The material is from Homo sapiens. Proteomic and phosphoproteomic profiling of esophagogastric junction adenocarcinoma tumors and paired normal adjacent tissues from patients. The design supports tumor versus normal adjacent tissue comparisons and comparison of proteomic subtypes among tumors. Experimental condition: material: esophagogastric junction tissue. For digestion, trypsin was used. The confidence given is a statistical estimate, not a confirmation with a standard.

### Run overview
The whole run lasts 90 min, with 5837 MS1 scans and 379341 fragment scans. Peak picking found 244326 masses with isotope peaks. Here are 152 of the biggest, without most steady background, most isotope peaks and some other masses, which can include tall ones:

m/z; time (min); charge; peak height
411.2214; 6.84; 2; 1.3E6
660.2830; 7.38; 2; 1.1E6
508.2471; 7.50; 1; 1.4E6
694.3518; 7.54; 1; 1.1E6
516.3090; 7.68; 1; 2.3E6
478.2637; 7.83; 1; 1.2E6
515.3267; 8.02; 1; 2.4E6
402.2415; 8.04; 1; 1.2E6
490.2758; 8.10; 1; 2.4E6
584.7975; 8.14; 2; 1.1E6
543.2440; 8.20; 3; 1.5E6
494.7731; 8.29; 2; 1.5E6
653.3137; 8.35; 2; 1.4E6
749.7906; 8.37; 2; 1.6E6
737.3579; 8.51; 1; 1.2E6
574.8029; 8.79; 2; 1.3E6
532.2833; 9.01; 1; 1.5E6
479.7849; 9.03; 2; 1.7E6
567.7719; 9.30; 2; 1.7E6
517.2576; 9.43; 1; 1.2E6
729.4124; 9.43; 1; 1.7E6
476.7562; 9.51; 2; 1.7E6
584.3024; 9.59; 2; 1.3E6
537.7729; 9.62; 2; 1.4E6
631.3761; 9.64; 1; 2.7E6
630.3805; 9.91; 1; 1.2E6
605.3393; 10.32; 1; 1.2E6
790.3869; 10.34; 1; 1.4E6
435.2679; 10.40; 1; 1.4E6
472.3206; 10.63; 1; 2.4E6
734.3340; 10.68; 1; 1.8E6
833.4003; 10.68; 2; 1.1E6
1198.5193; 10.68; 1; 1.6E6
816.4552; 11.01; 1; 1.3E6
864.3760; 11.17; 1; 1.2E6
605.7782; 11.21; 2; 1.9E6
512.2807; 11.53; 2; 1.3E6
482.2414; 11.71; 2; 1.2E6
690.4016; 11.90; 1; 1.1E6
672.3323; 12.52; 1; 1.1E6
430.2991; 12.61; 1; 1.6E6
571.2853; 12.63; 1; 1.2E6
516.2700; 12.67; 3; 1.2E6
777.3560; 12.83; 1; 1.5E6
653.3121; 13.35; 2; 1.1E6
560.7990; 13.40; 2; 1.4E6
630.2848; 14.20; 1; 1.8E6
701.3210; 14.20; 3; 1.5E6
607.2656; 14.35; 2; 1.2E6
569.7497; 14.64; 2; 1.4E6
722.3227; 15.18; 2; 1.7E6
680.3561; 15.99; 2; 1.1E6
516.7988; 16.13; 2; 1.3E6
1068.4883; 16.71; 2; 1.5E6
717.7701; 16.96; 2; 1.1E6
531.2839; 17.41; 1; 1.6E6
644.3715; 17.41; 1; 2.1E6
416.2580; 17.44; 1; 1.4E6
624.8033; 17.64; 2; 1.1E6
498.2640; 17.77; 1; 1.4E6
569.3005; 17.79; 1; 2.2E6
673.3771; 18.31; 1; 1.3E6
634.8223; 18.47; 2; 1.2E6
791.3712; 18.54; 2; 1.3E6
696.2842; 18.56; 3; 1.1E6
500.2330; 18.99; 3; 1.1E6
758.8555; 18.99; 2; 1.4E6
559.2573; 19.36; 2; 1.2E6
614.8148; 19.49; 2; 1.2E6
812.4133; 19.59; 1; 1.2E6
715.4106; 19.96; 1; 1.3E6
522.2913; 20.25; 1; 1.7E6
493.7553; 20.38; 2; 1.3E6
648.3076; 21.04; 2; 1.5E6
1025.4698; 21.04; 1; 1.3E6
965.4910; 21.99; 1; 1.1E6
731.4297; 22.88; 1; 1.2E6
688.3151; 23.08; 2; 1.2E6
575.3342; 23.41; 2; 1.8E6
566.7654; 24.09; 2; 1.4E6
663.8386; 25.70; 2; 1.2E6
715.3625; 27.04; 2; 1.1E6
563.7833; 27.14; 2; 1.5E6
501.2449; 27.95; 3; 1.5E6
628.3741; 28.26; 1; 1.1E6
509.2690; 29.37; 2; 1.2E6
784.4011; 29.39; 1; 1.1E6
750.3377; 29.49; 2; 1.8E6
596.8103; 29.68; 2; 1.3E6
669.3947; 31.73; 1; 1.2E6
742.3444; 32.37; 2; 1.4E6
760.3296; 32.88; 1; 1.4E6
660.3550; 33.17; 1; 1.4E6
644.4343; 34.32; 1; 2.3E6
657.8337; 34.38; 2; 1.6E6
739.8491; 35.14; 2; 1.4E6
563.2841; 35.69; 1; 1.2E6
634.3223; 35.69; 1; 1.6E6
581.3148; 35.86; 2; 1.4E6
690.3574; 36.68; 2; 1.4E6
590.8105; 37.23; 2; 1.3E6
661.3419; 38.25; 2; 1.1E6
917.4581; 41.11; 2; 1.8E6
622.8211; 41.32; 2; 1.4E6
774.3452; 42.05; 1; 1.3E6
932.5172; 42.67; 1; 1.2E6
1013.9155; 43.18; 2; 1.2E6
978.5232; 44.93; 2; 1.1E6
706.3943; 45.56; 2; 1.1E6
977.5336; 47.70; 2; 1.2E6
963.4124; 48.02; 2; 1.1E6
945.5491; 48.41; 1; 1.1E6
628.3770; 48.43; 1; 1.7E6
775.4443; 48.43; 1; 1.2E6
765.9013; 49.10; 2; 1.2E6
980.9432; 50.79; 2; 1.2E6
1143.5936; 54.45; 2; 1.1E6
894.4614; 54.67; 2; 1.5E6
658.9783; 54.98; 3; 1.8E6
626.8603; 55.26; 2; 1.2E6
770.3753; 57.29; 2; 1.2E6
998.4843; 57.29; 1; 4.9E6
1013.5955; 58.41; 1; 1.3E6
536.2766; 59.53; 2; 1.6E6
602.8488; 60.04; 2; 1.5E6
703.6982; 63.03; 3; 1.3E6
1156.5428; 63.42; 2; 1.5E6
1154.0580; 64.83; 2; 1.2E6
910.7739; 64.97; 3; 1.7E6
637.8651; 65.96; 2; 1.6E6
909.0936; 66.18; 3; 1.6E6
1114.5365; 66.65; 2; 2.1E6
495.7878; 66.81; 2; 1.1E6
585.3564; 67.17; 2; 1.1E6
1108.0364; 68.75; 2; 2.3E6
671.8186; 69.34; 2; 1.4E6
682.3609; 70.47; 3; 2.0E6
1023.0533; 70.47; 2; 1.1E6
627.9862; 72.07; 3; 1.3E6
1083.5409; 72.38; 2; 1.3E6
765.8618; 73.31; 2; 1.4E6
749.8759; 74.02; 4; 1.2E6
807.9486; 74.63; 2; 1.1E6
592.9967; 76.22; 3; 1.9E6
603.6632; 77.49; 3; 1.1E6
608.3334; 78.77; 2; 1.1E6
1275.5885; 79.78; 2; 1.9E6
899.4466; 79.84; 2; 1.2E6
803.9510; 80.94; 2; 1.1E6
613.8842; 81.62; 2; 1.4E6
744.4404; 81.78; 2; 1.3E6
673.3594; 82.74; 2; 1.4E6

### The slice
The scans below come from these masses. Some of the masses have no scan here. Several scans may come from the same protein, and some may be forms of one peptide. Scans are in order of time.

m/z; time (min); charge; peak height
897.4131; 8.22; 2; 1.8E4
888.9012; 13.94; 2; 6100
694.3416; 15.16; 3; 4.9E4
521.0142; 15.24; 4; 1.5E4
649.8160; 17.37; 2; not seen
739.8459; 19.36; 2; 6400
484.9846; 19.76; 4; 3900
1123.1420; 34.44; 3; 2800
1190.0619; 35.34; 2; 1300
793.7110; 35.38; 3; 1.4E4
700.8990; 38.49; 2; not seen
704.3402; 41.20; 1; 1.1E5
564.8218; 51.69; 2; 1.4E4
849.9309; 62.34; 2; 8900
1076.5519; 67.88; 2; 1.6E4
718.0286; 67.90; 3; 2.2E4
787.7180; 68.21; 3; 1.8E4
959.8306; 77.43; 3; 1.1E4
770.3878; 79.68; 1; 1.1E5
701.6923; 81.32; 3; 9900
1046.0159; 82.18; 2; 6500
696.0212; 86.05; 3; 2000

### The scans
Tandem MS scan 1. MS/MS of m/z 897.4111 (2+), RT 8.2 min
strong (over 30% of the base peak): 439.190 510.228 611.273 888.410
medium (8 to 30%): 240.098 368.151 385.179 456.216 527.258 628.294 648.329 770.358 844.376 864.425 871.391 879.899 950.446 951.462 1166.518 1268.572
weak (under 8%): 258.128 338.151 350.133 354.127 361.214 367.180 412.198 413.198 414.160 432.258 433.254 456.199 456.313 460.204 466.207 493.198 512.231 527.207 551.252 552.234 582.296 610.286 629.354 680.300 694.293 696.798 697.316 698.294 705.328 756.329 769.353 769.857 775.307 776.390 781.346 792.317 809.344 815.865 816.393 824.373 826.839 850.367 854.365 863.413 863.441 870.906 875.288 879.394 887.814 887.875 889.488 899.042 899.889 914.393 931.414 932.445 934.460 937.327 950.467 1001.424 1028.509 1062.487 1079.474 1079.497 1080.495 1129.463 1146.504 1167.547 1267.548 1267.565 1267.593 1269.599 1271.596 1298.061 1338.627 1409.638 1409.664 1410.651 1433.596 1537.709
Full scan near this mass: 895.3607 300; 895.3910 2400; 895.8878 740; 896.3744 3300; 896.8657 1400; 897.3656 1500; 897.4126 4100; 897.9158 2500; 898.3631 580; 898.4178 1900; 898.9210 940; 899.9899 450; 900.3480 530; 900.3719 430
Sequences that fit:
1) QQQAATSESSQSEASVR: very strong, 99%
From: E3 ubiquitin-protein ligase HUWE1 (HUWE1, Q7Z6Z7)
Fragment assignments: {"240.098": "b2-17", "361.214": "y3", "368.151": "b3-17", "385.179": "b3", "432.258": "y4", "439.190": "b4-17", "456.216": "b4", "510.228": "b5-17", "527.258": "b5", "610.286": "b6-18", "611.273": "b6-17", "628.294": "b6", "648.329": "y6", "696.798": "y14-17^2", "697.316": "b7-18", "698.294": "b7-17", "705.328": "y14^2", "769.353": "y15^2", "769.857": "y15^2 13C", "776.390": "y7", "824.373": "y16-18^2", "844.376": "b8", "863.413": "y8", "888.410": "prec-18^2", "914.393": "b9-17", "931.414": "b9", "932.445": "y9-18", "950.446": "y9", "1001.424": "b10-17", "1062.487": "y10-17", "1079.497": "y10", "1080.495": "y10 13C", "1129.463": "b11-17", "1146.504": "b11", "1166.518": "y11", "1267.565": "y12", "1268.572": "y12 13C", "1338.627": "y13", "1409.638": "y14", "1410.651": "y14 13C", "1433.596": "b14", "1537.709": "y15"}

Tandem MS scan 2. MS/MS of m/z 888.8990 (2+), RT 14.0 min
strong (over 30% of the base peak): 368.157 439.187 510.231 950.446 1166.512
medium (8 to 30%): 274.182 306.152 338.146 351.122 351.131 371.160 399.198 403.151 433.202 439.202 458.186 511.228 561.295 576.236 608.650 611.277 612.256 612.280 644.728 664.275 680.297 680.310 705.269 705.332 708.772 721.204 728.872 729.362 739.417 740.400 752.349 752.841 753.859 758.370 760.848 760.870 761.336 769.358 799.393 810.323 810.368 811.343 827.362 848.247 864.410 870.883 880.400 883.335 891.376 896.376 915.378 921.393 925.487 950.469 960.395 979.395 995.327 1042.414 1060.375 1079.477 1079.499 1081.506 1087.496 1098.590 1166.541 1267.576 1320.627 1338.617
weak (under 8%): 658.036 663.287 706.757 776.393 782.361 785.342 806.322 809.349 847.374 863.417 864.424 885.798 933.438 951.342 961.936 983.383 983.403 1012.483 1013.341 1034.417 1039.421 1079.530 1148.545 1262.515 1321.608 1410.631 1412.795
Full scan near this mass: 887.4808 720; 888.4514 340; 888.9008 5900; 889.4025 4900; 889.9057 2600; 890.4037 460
Relative to scan 1, this peptide measures about 17.02 Da lighter. The peaks in common include that scan's y8, y9, y10, y11, y12, y13, y14^2 and y15^2. Shifted by that mass: that scan's b3 to 368.157, b4 to 439.187, b5 to 510.231, b6 to 611.277, b8 to 827.362.
Sequences that fit:
1) [-17.0265]-QQQAATSESSQSEASVR: very strong, 99%
From: E3 ubiquitin-protein ligase HUWE1 (HUWE1, Q7Z6Z7)
Fragment assignments: {"351.131": "b3-17", "368.157": "b3", "399.198": "QQAA internal", "439.187": "b4", "510.231": "b5", "561.295": "y5", "611.277": "b6", "680.297": "b7-18", "705.332": "y14^2", "758.370": "y7-18", "760.848": "y15-17^2", "769.358": "y15^2", "776.393": "y7", "809.349": "b8-18", "810.323": "b8-17", "827.362": "b8", "863.417": "y8", "880.400": "prec-17^2", "896.376": "b9-18", "933.438": "y9-17", "950.446": "y9", "983.403": "b10-18", "1079.499": "y10", "1166.541": "y11", "1267.576": "y12", "1320.627": "y13-18", "1321.608": "y13-17", "1338.617": "y13"}

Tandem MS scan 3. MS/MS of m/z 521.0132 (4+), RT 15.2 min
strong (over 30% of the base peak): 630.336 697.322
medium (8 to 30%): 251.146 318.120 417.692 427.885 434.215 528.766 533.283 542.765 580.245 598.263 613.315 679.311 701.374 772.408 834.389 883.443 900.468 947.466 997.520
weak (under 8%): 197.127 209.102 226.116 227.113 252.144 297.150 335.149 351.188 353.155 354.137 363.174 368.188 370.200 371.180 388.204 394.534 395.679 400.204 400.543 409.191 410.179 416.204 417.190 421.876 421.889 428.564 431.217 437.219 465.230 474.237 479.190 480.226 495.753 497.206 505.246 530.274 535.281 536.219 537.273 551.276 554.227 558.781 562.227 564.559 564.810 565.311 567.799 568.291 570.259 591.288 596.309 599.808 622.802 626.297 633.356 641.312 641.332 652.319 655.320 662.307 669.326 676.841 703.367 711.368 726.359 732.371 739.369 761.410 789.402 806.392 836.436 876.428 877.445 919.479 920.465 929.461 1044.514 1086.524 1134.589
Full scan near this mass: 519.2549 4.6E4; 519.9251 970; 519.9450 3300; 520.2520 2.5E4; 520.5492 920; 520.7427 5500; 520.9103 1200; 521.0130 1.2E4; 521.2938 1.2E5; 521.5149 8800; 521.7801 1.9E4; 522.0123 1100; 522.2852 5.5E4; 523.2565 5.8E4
Sequences that fit:
1) HASGGSTVHIHPQAAPVVC[+57.0215]R: very strong, 99%
From: E3 ubiquitin-protein ligase HUWE1 (HUWE1, Q7Z6Z7)
Fragment assignments: {"197.127": "PV internal", "209.102": "b2", "226.116": "PQ internal", "318.120": "y2-17", "335.149": "y2", "351.188": "y6^2", "353.155": "b4", "363.174": "HPQ internal", "368.188": "PQAA internal", "388.204": "HIH internal", "394.534": "b12^3", "410.179": "b5", "416.204": "y3-18", "417.190": "y3-17", "417.692": "b9^2", "434.215": "y3", "437.219": "b13^3", "465.230": "b10-18^2", "474.237": "b10^2", "479.190": "b6-18", "497.206": "b6", "533.283": "y4", "542.765": "b11^2", "567.799": "y10^2", "570.259": "a7", "580.245": "b7-18", "591.288": "b12^2", "598.263": "b7", "613.315": "y5-17", "630.336": "y5", "655.320": "b13^2", "669.326": "a8", "679.311": "b8-18", "697.322": "b8", "701.374": "y6", "726.359": "b15^2", "772.408": "y7", "806.392": "a9", "834.389": "b9", "836.436": "y15^2", "883.443": "y8-17", "900.468": "y8", "929.461": "b10-18", "947.466": "b10", "997.520": "y9", "1134.589": "y10"}

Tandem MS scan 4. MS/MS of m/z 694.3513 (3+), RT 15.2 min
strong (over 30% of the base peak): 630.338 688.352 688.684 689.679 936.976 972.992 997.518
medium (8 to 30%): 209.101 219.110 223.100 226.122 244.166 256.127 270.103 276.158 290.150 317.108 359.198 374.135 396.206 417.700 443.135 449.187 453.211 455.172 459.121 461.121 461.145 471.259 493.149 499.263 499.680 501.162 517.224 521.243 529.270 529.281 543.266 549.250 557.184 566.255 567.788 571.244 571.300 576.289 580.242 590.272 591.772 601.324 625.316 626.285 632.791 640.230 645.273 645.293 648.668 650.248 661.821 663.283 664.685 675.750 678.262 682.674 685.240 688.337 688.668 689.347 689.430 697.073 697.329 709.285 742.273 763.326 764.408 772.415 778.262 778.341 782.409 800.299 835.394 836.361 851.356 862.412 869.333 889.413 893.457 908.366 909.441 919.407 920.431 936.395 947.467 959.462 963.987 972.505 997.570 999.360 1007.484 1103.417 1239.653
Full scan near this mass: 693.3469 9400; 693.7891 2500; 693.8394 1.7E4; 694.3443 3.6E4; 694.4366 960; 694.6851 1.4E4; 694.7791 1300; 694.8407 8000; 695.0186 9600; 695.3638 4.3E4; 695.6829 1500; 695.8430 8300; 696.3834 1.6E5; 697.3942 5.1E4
Same neutral mass as scan 3, in a different charge state and at about the same time. Shared peaks include scan 3's b2, b8, b9^2, b10, y5, y7, y9 and y10^2.
Sequences that fit:
1) HASGGSTVHIHPQAAPVVC[+57.0215]R: strong, 90%
From: E3 ubiquitin-protein ligase HUWE1 (HUWE1, Q7Z6Z7)
Fragment assignments: {"209.101": "b2", "417.700": "b9^2", "499.263": "y9^2", "567.788": "y10^2", "580.242": "b7-18", "630.338": "y5", "648.668": "y19^3", "688.352": "prec-18^3", "688.684": "prec-17^3", "697.329": "b8", "772.415": "y7", "893.457": "y17^2", "936.976": "y18^2", "947.467": "b10", "963.987": "y19-17^2", "972.505": "y19^2", "997.518": "y9"}

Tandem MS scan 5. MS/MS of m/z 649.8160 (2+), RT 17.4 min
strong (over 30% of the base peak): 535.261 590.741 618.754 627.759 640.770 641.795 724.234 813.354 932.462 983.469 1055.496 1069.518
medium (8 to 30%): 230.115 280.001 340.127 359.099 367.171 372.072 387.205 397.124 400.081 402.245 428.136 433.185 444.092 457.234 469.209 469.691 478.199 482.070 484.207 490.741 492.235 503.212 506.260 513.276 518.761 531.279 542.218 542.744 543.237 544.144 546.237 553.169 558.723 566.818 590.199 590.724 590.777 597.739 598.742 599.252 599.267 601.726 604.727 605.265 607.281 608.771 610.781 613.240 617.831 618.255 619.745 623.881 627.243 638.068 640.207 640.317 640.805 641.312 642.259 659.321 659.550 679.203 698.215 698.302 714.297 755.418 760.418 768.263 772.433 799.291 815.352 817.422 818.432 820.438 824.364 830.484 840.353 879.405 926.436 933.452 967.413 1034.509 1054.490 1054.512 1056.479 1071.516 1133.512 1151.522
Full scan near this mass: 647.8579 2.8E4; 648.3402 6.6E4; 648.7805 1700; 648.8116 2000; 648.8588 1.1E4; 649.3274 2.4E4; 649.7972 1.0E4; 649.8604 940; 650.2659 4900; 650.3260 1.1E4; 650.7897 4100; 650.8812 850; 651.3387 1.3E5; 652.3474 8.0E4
Sequences that fit:
1) TQHN[+0.9840]GMNNIIR: very weak, 35%
2) another sequence or form: moderate, 65%
From: E3 ubiquitin-protein ligase HUWE1 (HUWE1, Q7Z6Z7), if the peptide is right
Fragment assignments: {"230.115": "b2", "367.171": "b3", "535.261": "y9^2", "590.777": "y10-17^2", "640.805": "prec-18^2", "641.312": "prec-17^2", "760.418": "y6", "817.422": "y7", "932.462": "y8", "1069.518": "y9"}

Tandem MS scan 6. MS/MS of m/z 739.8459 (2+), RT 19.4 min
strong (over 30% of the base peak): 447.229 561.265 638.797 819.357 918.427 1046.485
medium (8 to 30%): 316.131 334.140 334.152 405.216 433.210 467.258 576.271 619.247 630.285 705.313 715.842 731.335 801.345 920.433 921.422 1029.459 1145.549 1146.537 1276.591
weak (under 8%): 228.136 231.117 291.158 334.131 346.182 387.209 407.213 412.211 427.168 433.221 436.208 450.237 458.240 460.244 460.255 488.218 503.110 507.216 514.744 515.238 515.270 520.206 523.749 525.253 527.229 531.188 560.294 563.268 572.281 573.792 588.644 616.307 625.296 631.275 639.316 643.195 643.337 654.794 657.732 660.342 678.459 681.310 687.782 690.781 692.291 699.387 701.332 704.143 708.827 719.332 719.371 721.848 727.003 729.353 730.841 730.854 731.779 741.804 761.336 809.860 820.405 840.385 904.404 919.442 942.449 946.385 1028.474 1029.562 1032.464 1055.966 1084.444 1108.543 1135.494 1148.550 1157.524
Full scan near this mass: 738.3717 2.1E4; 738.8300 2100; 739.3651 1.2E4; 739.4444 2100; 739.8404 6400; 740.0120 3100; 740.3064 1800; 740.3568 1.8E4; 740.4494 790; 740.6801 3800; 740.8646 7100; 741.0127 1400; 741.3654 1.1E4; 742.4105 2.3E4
Sequences that fit:
1) TTMVQVNEETGNR: very strong, 99%
From: E3 ubiquitin-protein ligase HUWE1 (HUWE1, Q7Z6Z7)
Fragment assignments: {"228.136": "VQ internal", "231.117": "MV internal", "316.131": "b3-18", "334.140": "b3", "346.182": "y3", "405.216": "a4", "433.210": "b4", "447.229": "y4", "458.240": "MVQV internal", "514.744": "y9-18^2", "515.238": "y9-17^2", "523.749": "y9^2", "561.265": "b5", "576.271": "y5", "630.285": "y11-17^2", "638.797": "y11^2", "660.342": "b6", "705.313": "y6", "730.841": "prec-18^2", "731.335": "prec-17^2", "801.345": "y7-18", "819.357": "y7", "918.427": "y8", "1028.474": "y9-18", "1029.459": "y9-17", "1032.464": "b9", "1046.485": "y9", "1145.549": "y10", "1276.591": "y11"}

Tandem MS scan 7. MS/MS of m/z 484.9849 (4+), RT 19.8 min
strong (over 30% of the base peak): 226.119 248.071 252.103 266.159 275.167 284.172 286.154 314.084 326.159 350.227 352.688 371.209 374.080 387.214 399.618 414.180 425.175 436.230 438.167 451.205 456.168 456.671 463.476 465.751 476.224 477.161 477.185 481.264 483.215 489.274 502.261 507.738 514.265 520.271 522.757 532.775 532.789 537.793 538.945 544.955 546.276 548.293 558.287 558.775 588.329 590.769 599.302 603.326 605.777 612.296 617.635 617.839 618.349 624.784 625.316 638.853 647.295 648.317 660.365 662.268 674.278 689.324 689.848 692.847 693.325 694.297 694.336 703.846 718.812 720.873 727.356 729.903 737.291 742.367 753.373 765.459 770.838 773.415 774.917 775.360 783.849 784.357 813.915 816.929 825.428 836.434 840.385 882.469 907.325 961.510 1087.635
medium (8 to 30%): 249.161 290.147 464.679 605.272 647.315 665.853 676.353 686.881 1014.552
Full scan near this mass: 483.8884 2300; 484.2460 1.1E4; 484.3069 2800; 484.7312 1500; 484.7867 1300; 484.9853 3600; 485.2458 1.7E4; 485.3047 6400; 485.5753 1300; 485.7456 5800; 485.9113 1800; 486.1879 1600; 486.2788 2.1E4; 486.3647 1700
Sequences that fit:
1) SC[+57.0215]GSSSHENRPLDLLHK: strong, 90%
From: E3 ubiquitin-protein ligase HUWE1 (HUWE1, Q7Z6Z7)
Fragment assignments: {"248.071": "b2", "284.172": "y2", "544.955": "y14^3", "617.839": "y10^2", "729.903": "y12^2", "770.838": "b14^2", "773.415": "y13^2", "816.929": "y14^2", "836.434": "y15-18^2", "1087.635": "y9-18"}

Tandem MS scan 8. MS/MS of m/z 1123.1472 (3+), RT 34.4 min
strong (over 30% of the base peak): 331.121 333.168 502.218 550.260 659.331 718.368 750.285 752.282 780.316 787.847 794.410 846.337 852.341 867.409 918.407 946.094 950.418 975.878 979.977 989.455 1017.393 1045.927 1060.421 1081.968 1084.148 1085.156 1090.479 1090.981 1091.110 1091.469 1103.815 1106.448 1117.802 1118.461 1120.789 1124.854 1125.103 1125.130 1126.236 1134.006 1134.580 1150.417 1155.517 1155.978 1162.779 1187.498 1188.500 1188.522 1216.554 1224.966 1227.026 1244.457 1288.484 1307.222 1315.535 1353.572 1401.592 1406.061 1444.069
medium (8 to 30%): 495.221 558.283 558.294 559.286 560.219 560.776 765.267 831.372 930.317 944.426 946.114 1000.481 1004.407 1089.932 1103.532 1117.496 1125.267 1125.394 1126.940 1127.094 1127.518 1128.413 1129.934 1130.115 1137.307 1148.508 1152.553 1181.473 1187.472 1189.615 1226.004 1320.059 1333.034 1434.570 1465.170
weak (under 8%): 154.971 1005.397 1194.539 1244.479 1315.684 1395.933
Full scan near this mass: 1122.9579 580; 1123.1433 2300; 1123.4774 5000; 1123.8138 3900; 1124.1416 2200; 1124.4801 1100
Sequences that fit:
1) REESPMDVDQPS[+79.9663]PSAQDTQSIASDGTPQGEK: moderate, 70%
2) REESPMDVDQPSPS[+79.9663]AQDTQSIASDGTPQGEK: very weak, 10%
3) REESPMDVDQPSPSAQDTQS[+79.9663]IASDGTPQGEK: very weak, 5%
4) another sequence or form: very weak, 15%
From: E3 ubiquitin-protein ligase HUWE1 (HUWE1, Q7Z6Z7), if the peptide is right
Fragment assignments for the first candidate: {"333.168": "y3", "495.221": "y10^2", "502.218": "b4", "558.283": "y5", "659.331": "y6", "831.372": "y8", "918.407": "y9", "944.426": "b8", "950.418": "y19-17^2", "989.455": "y10", "1017.393": "b18-17^2", "1081.968": "y21-18^2", "1089.932": "b19^2", "1090.479": "prec-98^3", "1090.981": "y21^2", "1181.473": "b21-17^2", "1187.498": "b10", "1353.572": "b12-98"}

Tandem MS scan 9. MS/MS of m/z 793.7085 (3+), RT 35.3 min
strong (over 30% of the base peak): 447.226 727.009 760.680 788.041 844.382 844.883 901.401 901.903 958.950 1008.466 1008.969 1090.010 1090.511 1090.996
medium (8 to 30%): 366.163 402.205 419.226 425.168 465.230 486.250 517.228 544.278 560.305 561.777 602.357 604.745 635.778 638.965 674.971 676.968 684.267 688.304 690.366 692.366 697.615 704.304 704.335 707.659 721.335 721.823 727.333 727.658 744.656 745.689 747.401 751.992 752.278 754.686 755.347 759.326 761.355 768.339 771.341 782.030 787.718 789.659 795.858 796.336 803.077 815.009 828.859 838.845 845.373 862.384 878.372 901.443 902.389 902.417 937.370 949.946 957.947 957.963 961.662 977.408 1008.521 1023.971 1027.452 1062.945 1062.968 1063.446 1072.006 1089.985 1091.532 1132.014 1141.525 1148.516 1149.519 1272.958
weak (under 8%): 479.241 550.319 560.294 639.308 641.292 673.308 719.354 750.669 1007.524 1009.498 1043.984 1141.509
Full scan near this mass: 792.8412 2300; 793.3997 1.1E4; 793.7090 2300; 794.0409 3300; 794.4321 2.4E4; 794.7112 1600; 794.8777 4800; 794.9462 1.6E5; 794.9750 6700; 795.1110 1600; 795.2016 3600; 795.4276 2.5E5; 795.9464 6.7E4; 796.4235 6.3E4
Sequences that fit:
1) VTYTINPSSHC[+57.0215]NPNHLSYFK: strong, 90%
From: E3 ubiquitin-protein ligase HUWE1 (HUWE1, Q7Z6Z7)
Fragment assignments: {"366.163": "TYT internal", "447.226": "b4-18", "465.230": "b4", "544.278": "y4", "560.305": "b5-18", "692.366": "b6", "727.009": "y18^3", "727.333": "b13-18^2", "787.718": "prec-18^3", "788.041": "prec-17^3", "795.858": "y13^2", "844.382": "y14^2", "844.883": "y14^2 13C", "901.401": "y15^2", "957.947": "y16^2", "1008.466": "y17^2", "1008.969": "y17^2 13C", "1090.010": "y18^2", "1090.511": "y18^2 13C", "1132.014": "y19-17^2"}

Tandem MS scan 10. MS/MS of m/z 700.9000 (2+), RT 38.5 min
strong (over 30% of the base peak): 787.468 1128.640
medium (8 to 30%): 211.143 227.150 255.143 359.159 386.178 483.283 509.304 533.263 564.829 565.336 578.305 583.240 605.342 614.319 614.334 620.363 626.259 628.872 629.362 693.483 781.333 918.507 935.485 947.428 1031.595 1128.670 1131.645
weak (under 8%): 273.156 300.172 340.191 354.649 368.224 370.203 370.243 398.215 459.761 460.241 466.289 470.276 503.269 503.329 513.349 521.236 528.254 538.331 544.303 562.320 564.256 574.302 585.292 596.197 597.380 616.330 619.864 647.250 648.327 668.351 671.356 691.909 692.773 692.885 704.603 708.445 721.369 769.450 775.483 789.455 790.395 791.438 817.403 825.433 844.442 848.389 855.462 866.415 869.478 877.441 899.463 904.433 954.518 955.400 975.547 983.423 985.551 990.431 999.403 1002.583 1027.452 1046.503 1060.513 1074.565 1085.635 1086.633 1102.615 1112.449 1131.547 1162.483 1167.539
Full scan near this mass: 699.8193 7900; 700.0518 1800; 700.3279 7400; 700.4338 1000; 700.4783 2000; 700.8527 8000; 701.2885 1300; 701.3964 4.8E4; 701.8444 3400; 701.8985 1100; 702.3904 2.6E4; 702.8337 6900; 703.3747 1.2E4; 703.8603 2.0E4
Sequences that fit:
1) GSKPLMPTSTILR: very strong, 99%
From: E3 ubiquitin-protein ligase HUWE1 (HUWE1, Q7Z6Z7)
Fragment assignments: {"255.143": "b3-18", "273.156": "b3", "370.203": "b4", "459.761": "y8^2", "470.276": "KPLM internal", "483.283": "b5", "564.829": "y10^2", "565.336": "y10^2 13C", "605.342": "b12-17^2", "614.334": "b6", "619.864": "y11-18^2", "620.363": "y11-17^2", "628.872": "y11^2", "769.450": "y7-18", "787.468": "y7", "899.463": "b9", "918.507": "y8", "1031.595": "y9", "1128.640": "y10"}

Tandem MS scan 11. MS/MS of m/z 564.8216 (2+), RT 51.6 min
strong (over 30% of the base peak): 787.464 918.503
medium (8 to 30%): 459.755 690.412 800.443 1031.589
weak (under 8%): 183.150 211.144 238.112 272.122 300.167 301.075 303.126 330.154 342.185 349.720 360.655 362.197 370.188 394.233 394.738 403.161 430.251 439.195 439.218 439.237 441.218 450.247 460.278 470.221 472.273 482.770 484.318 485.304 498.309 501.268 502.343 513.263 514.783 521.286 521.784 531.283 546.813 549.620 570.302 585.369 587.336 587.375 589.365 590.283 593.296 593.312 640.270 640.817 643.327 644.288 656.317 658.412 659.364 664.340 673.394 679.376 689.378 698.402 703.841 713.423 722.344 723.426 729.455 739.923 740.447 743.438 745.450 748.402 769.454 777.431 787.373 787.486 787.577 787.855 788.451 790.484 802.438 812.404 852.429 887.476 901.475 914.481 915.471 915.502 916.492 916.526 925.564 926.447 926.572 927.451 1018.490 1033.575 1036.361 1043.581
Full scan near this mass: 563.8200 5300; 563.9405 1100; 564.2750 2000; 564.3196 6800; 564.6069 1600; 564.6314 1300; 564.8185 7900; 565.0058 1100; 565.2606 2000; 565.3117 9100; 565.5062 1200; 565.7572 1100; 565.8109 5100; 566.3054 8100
Compared with scan 10, the neutral mass is about 272.16 Da lighter. Shared peaks include scan 10's y7, y8, y8^2 and y9. Moved by the same mass: scan 10's b6 to 342.185 (b3 here).
Sequences that fit:
1) PLMPTSTILR: very strong, 99%
From: E3 ubiquitin-protein ligase HUWE1 (HUWE1, Q7Z6Z7)
Fragment assignments: {"183.150": "a2", "211.144": "b2", "342.185": "b3", "394.233": "y7^2", "439.237": "b4", "459.755": "y8^2", "484.318": "y4-18", "485.304": "y4-17", "589.365": "y5", "673.394": "y6-17", "690.412": "y6", "769.454": "y7-18", "787.464": "y7", "901.475": "y8-17", "918.503": "y8", "1031.589": "y9"}

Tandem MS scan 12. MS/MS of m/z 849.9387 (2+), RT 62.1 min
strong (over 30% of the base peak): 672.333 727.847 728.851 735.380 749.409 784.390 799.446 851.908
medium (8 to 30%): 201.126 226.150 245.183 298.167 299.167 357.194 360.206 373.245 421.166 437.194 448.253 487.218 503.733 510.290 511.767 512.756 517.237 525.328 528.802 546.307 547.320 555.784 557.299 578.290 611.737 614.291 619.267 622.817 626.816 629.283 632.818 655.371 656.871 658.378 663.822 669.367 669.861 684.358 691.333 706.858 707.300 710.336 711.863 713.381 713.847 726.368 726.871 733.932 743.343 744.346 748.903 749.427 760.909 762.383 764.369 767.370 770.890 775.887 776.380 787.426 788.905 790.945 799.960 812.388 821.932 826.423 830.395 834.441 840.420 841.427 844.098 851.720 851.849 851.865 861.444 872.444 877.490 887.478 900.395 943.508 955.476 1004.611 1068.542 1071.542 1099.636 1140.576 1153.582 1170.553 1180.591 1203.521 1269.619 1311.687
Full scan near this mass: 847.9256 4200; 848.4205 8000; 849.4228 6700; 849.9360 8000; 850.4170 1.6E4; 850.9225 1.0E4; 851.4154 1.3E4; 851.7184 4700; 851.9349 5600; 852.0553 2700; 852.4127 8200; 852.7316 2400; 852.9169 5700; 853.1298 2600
Sequences that fit:
1) SDPKPGVMTQEVGQLL: very strong, 99%
From: E3 ubiquitin-protein ligase HUWE1 (HUWE1, Q7Z6Z7)
Fragment assignments: {"245.183": "y2", "373.245": "y3", "658.378": "y6", "663.822": "b13^2", "727.847": "b14^2", "748.903": "y14^2", "749.409": "y14^2 13C", "775.887": "b15-17^2", "784.390": "b15^2", "812.388": "b8", "841.427": "prec-17^2", "887.478": "y8", "1170.553": "b11", "1269.619": "b12"}

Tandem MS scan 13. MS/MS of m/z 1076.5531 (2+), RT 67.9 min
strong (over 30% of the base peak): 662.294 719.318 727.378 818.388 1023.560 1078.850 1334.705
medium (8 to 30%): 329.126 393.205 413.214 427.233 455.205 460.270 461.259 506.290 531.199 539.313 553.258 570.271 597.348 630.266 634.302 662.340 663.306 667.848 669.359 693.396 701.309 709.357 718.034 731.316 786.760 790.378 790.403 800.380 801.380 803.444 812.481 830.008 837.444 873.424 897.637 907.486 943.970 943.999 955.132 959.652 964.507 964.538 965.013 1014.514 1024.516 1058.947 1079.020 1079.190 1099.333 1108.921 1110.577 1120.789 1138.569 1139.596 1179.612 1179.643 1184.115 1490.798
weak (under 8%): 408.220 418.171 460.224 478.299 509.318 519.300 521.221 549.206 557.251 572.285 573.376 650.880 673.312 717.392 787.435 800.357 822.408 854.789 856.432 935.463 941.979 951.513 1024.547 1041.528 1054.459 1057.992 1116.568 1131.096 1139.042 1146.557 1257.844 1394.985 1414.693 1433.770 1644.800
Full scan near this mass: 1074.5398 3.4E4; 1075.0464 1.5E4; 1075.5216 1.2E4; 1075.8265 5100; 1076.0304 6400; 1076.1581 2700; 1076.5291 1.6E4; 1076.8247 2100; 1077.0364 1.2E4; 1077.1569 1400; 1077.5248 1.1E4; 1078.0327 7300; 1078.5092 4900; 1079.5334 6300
Sequences that fit:
1) AC[+57.0215]VSMLGVPVDPDTLHATLR: strong, 90%
From: E3 ubiquitin-protein ligase HUWE1 (HUWE1, Q7Z6Z7)
Fragment assignments: {"418.171": "b4", "521.221": "a5", "531.199": "b5-18", "549.206": "b5", "597.348": "y5", "634.302": "a6", "662.294": "b6", "667.848": "y12^2", "693.396": "y6-17", "701.309": "b7-18", "717.392": "y13^2", "719.318": "b7", "800.380": "b8-18", "818.388": "b8", "873.424": "b17-18^2", "1014.514": "b10", "1023.560": "y9", "1138.569": "y10", "1334.705": "y12", "1433.770": "y13", "1490.798": "y14"}

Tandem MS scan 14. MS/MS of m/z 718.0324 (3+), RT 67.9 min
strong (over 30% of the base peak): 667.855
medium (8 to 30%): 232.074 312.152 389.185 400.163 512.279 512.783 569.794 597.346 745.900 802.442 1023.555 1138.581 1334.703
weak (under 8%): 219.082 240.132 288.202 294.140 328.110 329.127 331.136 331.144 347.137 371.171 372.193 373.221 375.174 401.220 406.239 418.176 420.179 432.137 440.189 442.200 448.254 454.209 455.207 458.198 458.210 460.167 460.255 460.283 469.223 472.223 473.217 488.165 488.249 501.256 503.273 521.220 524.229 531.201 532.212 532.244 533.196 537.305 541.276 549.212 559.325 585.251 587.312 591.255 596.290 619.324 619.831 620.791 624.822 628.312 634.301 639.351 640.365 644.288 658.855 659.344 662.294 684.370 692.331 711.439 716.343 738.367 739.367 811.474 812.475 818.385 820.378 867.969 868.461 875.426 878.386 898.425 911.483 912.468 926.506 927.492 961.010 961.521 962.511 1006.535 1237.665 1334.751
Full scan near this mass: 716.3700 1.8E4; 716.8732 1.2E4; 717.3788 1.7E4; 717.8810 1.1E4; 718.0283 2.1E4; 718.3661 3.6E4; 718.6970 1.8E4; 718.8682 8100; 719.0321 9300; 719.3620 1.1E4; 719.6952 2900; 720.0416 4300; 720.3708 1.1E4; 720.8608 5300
Same neutral mass as scan 13, at another charge and at about the same time. Shared peaks include that scan's b5, b6, b8, y5, y9, y10, y12 and y12^2.
Sequences that fit:
1) AC[+57.0215]VSMLGVPVDPDTLHATLR: very strong, 99%
From: E3 ubiquitin-protein ligase HUWE1 (HUWE1, Q7Z6Z7)
Fragment assignments: {"232.074": "b2", "288.202": "y2", "312.152": "PVD internal", "329.127": "C[+57.0215]VS-18 internal", "331.144": "b3", "347.137": "C[+57.0215]VS internal", "389.185": "SMLG internal", "400.163": "b4-18", "401.220": "MLGV internal", "406.239": "y7^2", "418.176": "b4", "460.283": "y4", "503.273": "y9-18^2", "512.279": "y9^2", "512.783": "y9^2 13C", "521.220": "a5", "524.229": "PVDPD internal", "531.201": "b5-18", "549.212": "b5", "569.794": "y10^2", "597.346": "y5", "619.324": "y11^2", "634.301": "a6", "644.288": "b6-18", "658.855": "y12-18^2", "659.344": "y12-17^2", "662.294": "b6", "667.855": "y12^2", "745.900": "y14^2", "802.442": "y15^2", "811.474": "y7", "818.385": "b8", "867.969": "y16^2", "911.483": "y17^2", "926.506": "y8", "961.010": "y18^2", "1006.535": "y9-17", "1023.555": "y9", "1138.581": "y10", "1237.665": "y11", "1334.703": "y12"}

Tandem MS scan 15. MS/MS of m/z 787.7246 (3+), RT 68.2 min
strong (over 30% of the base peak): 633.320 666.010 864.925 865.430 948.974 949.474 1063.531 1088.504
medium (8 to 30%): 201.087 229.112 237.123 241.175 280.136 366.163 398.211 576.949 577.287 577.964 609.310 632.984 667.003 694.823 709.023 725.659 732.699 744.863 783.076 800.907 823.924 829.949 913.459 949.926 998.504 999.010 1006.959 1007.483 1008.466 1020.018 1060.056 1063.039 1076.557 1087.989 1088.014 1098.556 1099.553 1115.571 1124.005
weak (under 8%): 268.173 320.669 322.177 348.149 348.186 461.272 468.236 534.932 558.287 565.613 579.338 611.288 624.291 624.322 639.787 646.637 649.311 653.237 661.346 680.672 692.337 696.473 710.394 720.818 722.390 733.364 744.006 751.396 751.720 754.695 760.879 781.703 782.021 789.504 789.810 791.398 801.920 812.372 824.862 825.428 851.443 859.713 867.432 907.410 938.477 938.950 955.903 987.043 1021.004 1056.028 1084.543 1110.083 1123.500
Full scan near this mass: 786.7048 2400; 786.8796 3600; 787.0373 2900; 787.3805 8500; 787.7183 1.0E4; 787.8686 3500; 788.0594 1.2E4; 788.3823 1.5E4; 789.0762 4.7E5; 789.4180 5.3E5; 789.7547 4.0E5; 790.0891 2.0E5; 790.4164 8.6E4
Sequences that fit:
1) ELEESHDQHAVLVLQPAVEAF: strong, 85%
2) another sequence or form: very weak, 15%
From: E3 ubiquitin-protein ligase HUWE1 (HUWE1, Q7Z6Z7)
Fragment assignments: {"237.123": "y2", "348.149": "y3-18", "366.163": "y3", "633.320": "y6", "694.823": "b12^2", "800.907": "b14^2", "864.925": "b15^2", "865.430": "b15^2 13C", "913.459": "b16^2", "948.974": "b17^2", "949.474": "b17^2 13C", "998.504": "b18^2", "999.010": "b18^2 13C", "1063.039": "b19^2", "1098.556": "b20^2"}

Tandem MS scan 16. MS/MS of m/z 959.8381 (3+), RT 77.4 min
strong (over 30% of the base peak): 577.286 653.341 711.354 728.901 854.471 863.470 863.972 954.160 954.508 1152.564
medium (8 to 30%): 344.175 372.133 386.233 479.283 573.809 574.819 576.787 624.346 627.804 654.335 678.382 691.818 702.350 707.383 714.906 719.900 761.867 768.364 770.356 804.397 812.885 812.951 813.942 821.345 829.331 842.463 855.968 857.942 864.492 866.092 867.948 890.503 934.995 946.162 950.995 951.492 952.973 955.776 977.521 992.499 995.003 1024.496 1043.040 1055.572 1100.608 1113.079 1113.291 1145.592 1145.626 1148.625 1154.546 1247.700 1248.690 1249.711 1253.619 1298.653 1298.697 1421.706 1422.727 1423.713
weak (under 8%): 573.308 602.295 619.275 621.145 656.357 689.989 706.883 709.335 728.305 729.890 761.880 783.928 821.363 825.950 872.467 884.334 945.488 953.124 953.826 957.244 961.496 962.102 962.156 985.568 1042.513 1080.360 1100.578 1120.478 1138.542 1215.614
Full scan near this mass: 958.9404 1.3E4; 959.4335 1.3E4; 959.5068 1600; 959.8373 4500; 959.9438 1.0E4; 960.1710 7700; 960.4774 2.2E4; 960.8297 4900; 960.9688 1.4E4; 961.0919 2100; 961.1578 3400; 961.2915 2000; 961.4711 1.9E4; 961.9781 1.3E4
Sequences that fit:
1) IKDEPPPLSPAPLTPATPSSLDPFFSR: strong, 90%
From: E3 ubiquitin-protein ligase HUWE1 (HUWE1, Q7Z6Z7)
Fragment assignments: {"573.308": "b11^2", "576.787": "y10^2", "653.341": "y5", "678.382": "b13^2", "702.350": "y13-18^2", "711.354": "y13^2", "719.900": "b14-18^2", "728.901": "b14^2", "761.880": "y14^2", "768.364": "y6", "812.951": "b16^2", "854.471": "b17-18^2", "857.942": "y16-18^2", "863.470": "b17^2", "863.972": "b17^2 13C", "890.503": "b8", "950.995": "y18^2", "951.492": "y18^2 13C", "953.826": "prec-18^3", "954.160": "prec-17^3", "977.521": "b9", "1055.572": "b21^2", "1113.079": "b22^2", "1145.626": "b11", "1152.564": "y10", "1253.619": "y11", "1421.706": "y13"}

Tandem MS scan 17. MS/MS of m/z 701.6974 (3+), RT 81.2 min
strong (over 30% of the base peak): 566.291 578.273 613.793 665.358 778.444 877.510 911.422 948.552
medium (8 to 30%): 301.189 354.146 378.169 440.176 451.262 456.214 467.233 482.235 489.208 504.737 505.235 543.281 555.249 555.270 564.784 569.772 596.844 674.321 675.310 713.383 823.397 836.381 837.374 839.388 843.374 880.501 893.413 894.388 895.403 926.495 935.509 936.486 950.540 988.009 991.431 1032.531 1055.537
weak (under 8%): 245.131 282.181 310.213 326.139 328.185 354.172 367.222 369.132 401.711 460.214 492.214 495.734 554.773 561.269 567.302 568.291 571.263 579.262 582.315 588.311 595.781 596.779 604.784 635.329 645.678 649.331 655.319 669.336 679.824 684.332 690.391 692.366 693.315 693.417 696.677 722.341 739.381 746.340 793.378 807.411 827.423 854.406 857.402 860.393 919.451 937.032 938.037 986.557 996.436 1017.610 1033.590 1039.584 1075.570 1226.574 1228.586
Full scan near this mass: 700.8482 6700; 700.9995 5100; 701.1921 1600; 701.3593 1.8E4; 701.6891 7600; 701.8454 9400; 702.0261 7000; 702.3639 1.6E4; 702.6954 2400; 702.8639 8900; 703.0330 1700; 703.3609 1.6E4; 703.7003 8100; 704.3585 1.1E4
Sequences that fit:
1) QSTTHLADGPFAVLVDYIR: very strong, 99%
From: E3 ubiquitin-protein ligase HUWE1 (HUWE1, Q7Z6Z7)
Fragment assignments: {"328.185": "LVD internal", "451.262": "y3", "456.214": "b9^2", "495.734": "b10-18^2", "504.737": "b10^2", "505.235": "b10^2 13C", "555.249": "b5", "566.291": "y4", "569.772": "b11-17^2", "578.273": "b11^2", "596.844": "y10^2", "604.784": "b12-18^2", "613.793": "b12^2", "665.358": "y5", "722.341": "b7-17", "739.381": "b7", "778.444": "y6", "836.381": "b8-18", "837.374": "b8-17", "854.406": "b8", "877.510": "y7", "893.413": "b9-18", "894.388": "b9-17", "911.422": "b9", "935.509": "y17-18^2", "948.552": "y8", "988.009": "y18^2", "991.431": "b10-17", "1226.574": "b12"}

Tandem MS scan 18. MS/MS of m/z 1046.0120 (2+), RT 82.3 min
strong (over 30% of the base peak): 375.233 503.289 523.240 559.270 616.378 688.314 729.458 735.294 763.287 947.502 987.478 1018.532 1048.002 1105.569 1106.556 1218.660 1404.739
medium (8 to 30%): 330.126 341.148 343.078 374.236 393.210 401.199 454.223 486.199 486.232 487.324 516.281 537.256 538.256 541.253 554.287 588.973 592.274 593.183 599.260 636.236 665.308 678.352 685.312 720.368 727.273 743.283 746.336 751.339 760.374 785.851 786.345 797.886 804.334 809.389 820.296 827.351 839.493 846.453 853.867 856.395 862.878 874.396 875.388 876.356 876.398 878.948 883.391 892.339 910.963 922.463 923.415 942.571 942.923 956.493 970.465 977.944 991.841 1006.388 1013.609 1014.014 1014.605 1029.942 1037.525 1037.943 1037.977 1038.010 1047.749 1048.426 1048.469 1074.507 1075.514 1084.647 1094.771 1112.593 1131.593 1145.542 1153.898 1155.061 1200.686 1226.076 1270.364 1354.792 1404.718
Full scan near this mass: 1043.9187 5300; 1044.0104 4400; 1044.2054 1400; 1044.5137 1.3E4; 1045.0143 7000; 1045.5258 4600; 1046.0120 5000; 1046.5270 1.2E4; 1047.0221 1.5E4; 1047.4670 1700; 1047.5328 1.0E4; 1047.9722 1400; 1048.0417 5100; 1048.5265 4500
Sequences that fit:
1) SC[+57.0215]SEEGLEDAANVLLQLSR: very strong, 99%
From: E3 ubiquitin-protein ligase HUWE1 (HUWE1, Q7Z6Z7)
Fragment assignments: {"375.233": "y3", "503.289": "y4", "593.183": "b5", "616.378": "y5", "729.458": "y6", "735.294": "a7", "763.287": "b7", "878.948": "y16^2", "892.339": "b8", "922.463": "y17^2", "942.571": "y8", "1013.609": "y9", "1084.647": "y10"}

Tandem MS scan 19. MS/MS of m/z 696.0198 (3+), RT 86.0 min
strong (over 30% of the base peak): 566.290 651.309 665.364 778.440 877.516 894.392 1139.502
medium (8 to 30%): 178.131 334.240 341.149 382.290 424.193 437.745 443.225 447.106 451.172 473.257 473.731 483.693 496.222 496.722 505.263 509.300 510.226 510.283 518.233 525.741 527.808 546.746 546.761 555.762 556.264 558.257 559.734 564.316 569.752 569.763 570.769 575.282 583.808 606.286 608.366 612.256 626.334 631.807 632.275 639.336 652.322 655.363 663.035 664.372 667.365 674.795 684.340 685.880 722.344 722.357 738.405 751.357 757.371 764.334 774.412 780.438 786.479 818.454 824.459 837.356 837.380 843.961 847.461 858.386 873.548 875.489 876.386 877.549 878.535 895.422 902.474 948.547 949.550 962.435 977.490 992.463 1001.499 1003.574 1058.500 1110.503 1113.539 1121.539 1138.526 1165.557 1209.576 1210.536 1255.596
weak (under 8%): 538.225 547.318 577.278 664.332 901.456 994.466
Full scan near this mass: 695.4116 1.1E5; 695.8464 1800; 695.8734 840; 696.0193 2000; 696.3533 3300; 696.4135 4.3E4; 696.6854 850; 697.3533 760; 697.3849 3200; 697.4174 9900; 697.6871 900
Relative to scan 17, the neutral mass is about 17.03 Da lighter. Shared peaks include scan 17's y4, y5, y6, y7 and y8. Shifted by that mass, divided by the ion's charge: scan 17's b5 to 538.225, b7 to 722.344, b8 to 837.380, b9 to 894.392, b10^2 to 496.222.
Sequences that fit:
1) [-17.0265]-QSTTHLADGPFAVLVDYIR: very strong, 99%
From: E3 ubiquitin-protein ligase HUWE1 (HUWE1, Q7Z6Z7)
Fragment assignments: {"496.222": "b10^2", "496.722": "b10^2 13C", "510.226": "a5", "538.225": "b5", "566.290": "y4", "569.763": "b11^2", "651.309": "b6", "665.364": "y5", "722.344": "b7", "778.440": "y6", "837.380": "b8", "876.386": "b9-18", "877.516": "y7", "894.392": "b9", "948.547": "y8", "1138.526": "b11", "1209.576": "b12"}

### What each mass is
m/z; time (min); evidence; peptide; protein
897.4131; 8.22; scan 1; QQQAATSESSQSEASVR; HUWE1
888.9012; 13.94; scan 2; [-17.0265]-QQQAATSESSQSEASVR; HUWE1
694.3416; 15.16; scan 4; HASGGSTVHIHPQAAPVVC[+57.0215]R; HUWE1
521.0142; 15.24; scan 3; HASGGSTVHIHPQAAPVVC[+57.0215]R; HUWE1
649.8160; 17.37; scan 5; TQHN[+0.9840]GMNNIIR (only a guess); HUWE1, if the peptide is right
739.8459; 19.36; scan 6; TTMVQVNEETGNR; HUWE1
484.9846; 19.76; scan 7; SC[+57.0215]GSSSHENRPLDLLHK; HUWE1
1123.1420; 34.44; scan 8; REESPMDVDQPS[+79.9663]PSAQDTQSIASDGTPQGEK (uncertain); HUWE1, if the peptide is right
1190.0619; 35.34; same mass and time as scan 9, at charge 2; VTYTINPSSHC[+57.0215]NPNHLSYFK; HUWE1
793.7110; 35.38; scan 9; VTYTINPSSHC[+57.0215]NPNHLSYFK; HUWE1
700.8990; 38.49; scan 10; GSKPLMPTSTILR; HUWE1
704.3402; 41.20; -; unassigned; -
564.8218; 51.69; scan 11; PLMPTSTILR; HUWE1
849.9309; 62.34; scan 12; SDPKPGVMTQEVGQLL; HUWE1
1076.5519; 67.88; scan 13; AC[+57.0215]VSMLGVPVDPDTLHATLR; HUWE1
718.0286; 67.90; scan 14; AC[+57.0215]VSMLGVPVDPDTLHATLR; HUWE1
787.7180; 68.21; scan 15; ELEESHDQHAVLVLQPAVEAF; HUWE1
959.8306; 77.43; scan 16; IKDEPPPLSPAPLTPATPSSLDPFFSR; HUWE1
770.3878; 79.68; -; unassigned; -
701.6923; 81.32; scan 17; QSTTHLADGPFAVLVDYIR; HUWE1
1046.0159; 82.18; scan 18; SC[+57.0215]SEEGLEDAANVLLQLSR; HUWE1
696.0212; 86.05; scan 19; [-17.0265]-QSTTHLADGPFAVLVDYIR; HUWE1

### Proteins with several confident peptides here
- Scans 1, 2, 3, 4, 6, 7, 9, 10, 11, 12, 13, 14, 15, 16, 17, 18 and 19: 13 peptides of E3 ubiquitin-protein ligase HUWE1 (HUWE1, Q7Z6Z7). These scans cover residues 1663-1675, 1761-1780, 1965-1980, 2061-2073, 3258-3274, 3315-3334, 3592-3610, 3788-3804, 3866-3886, 3911-3937, 3972-3990 and 4089-4108 of its 4374 residues. Scans 5 and 8 may belong here too.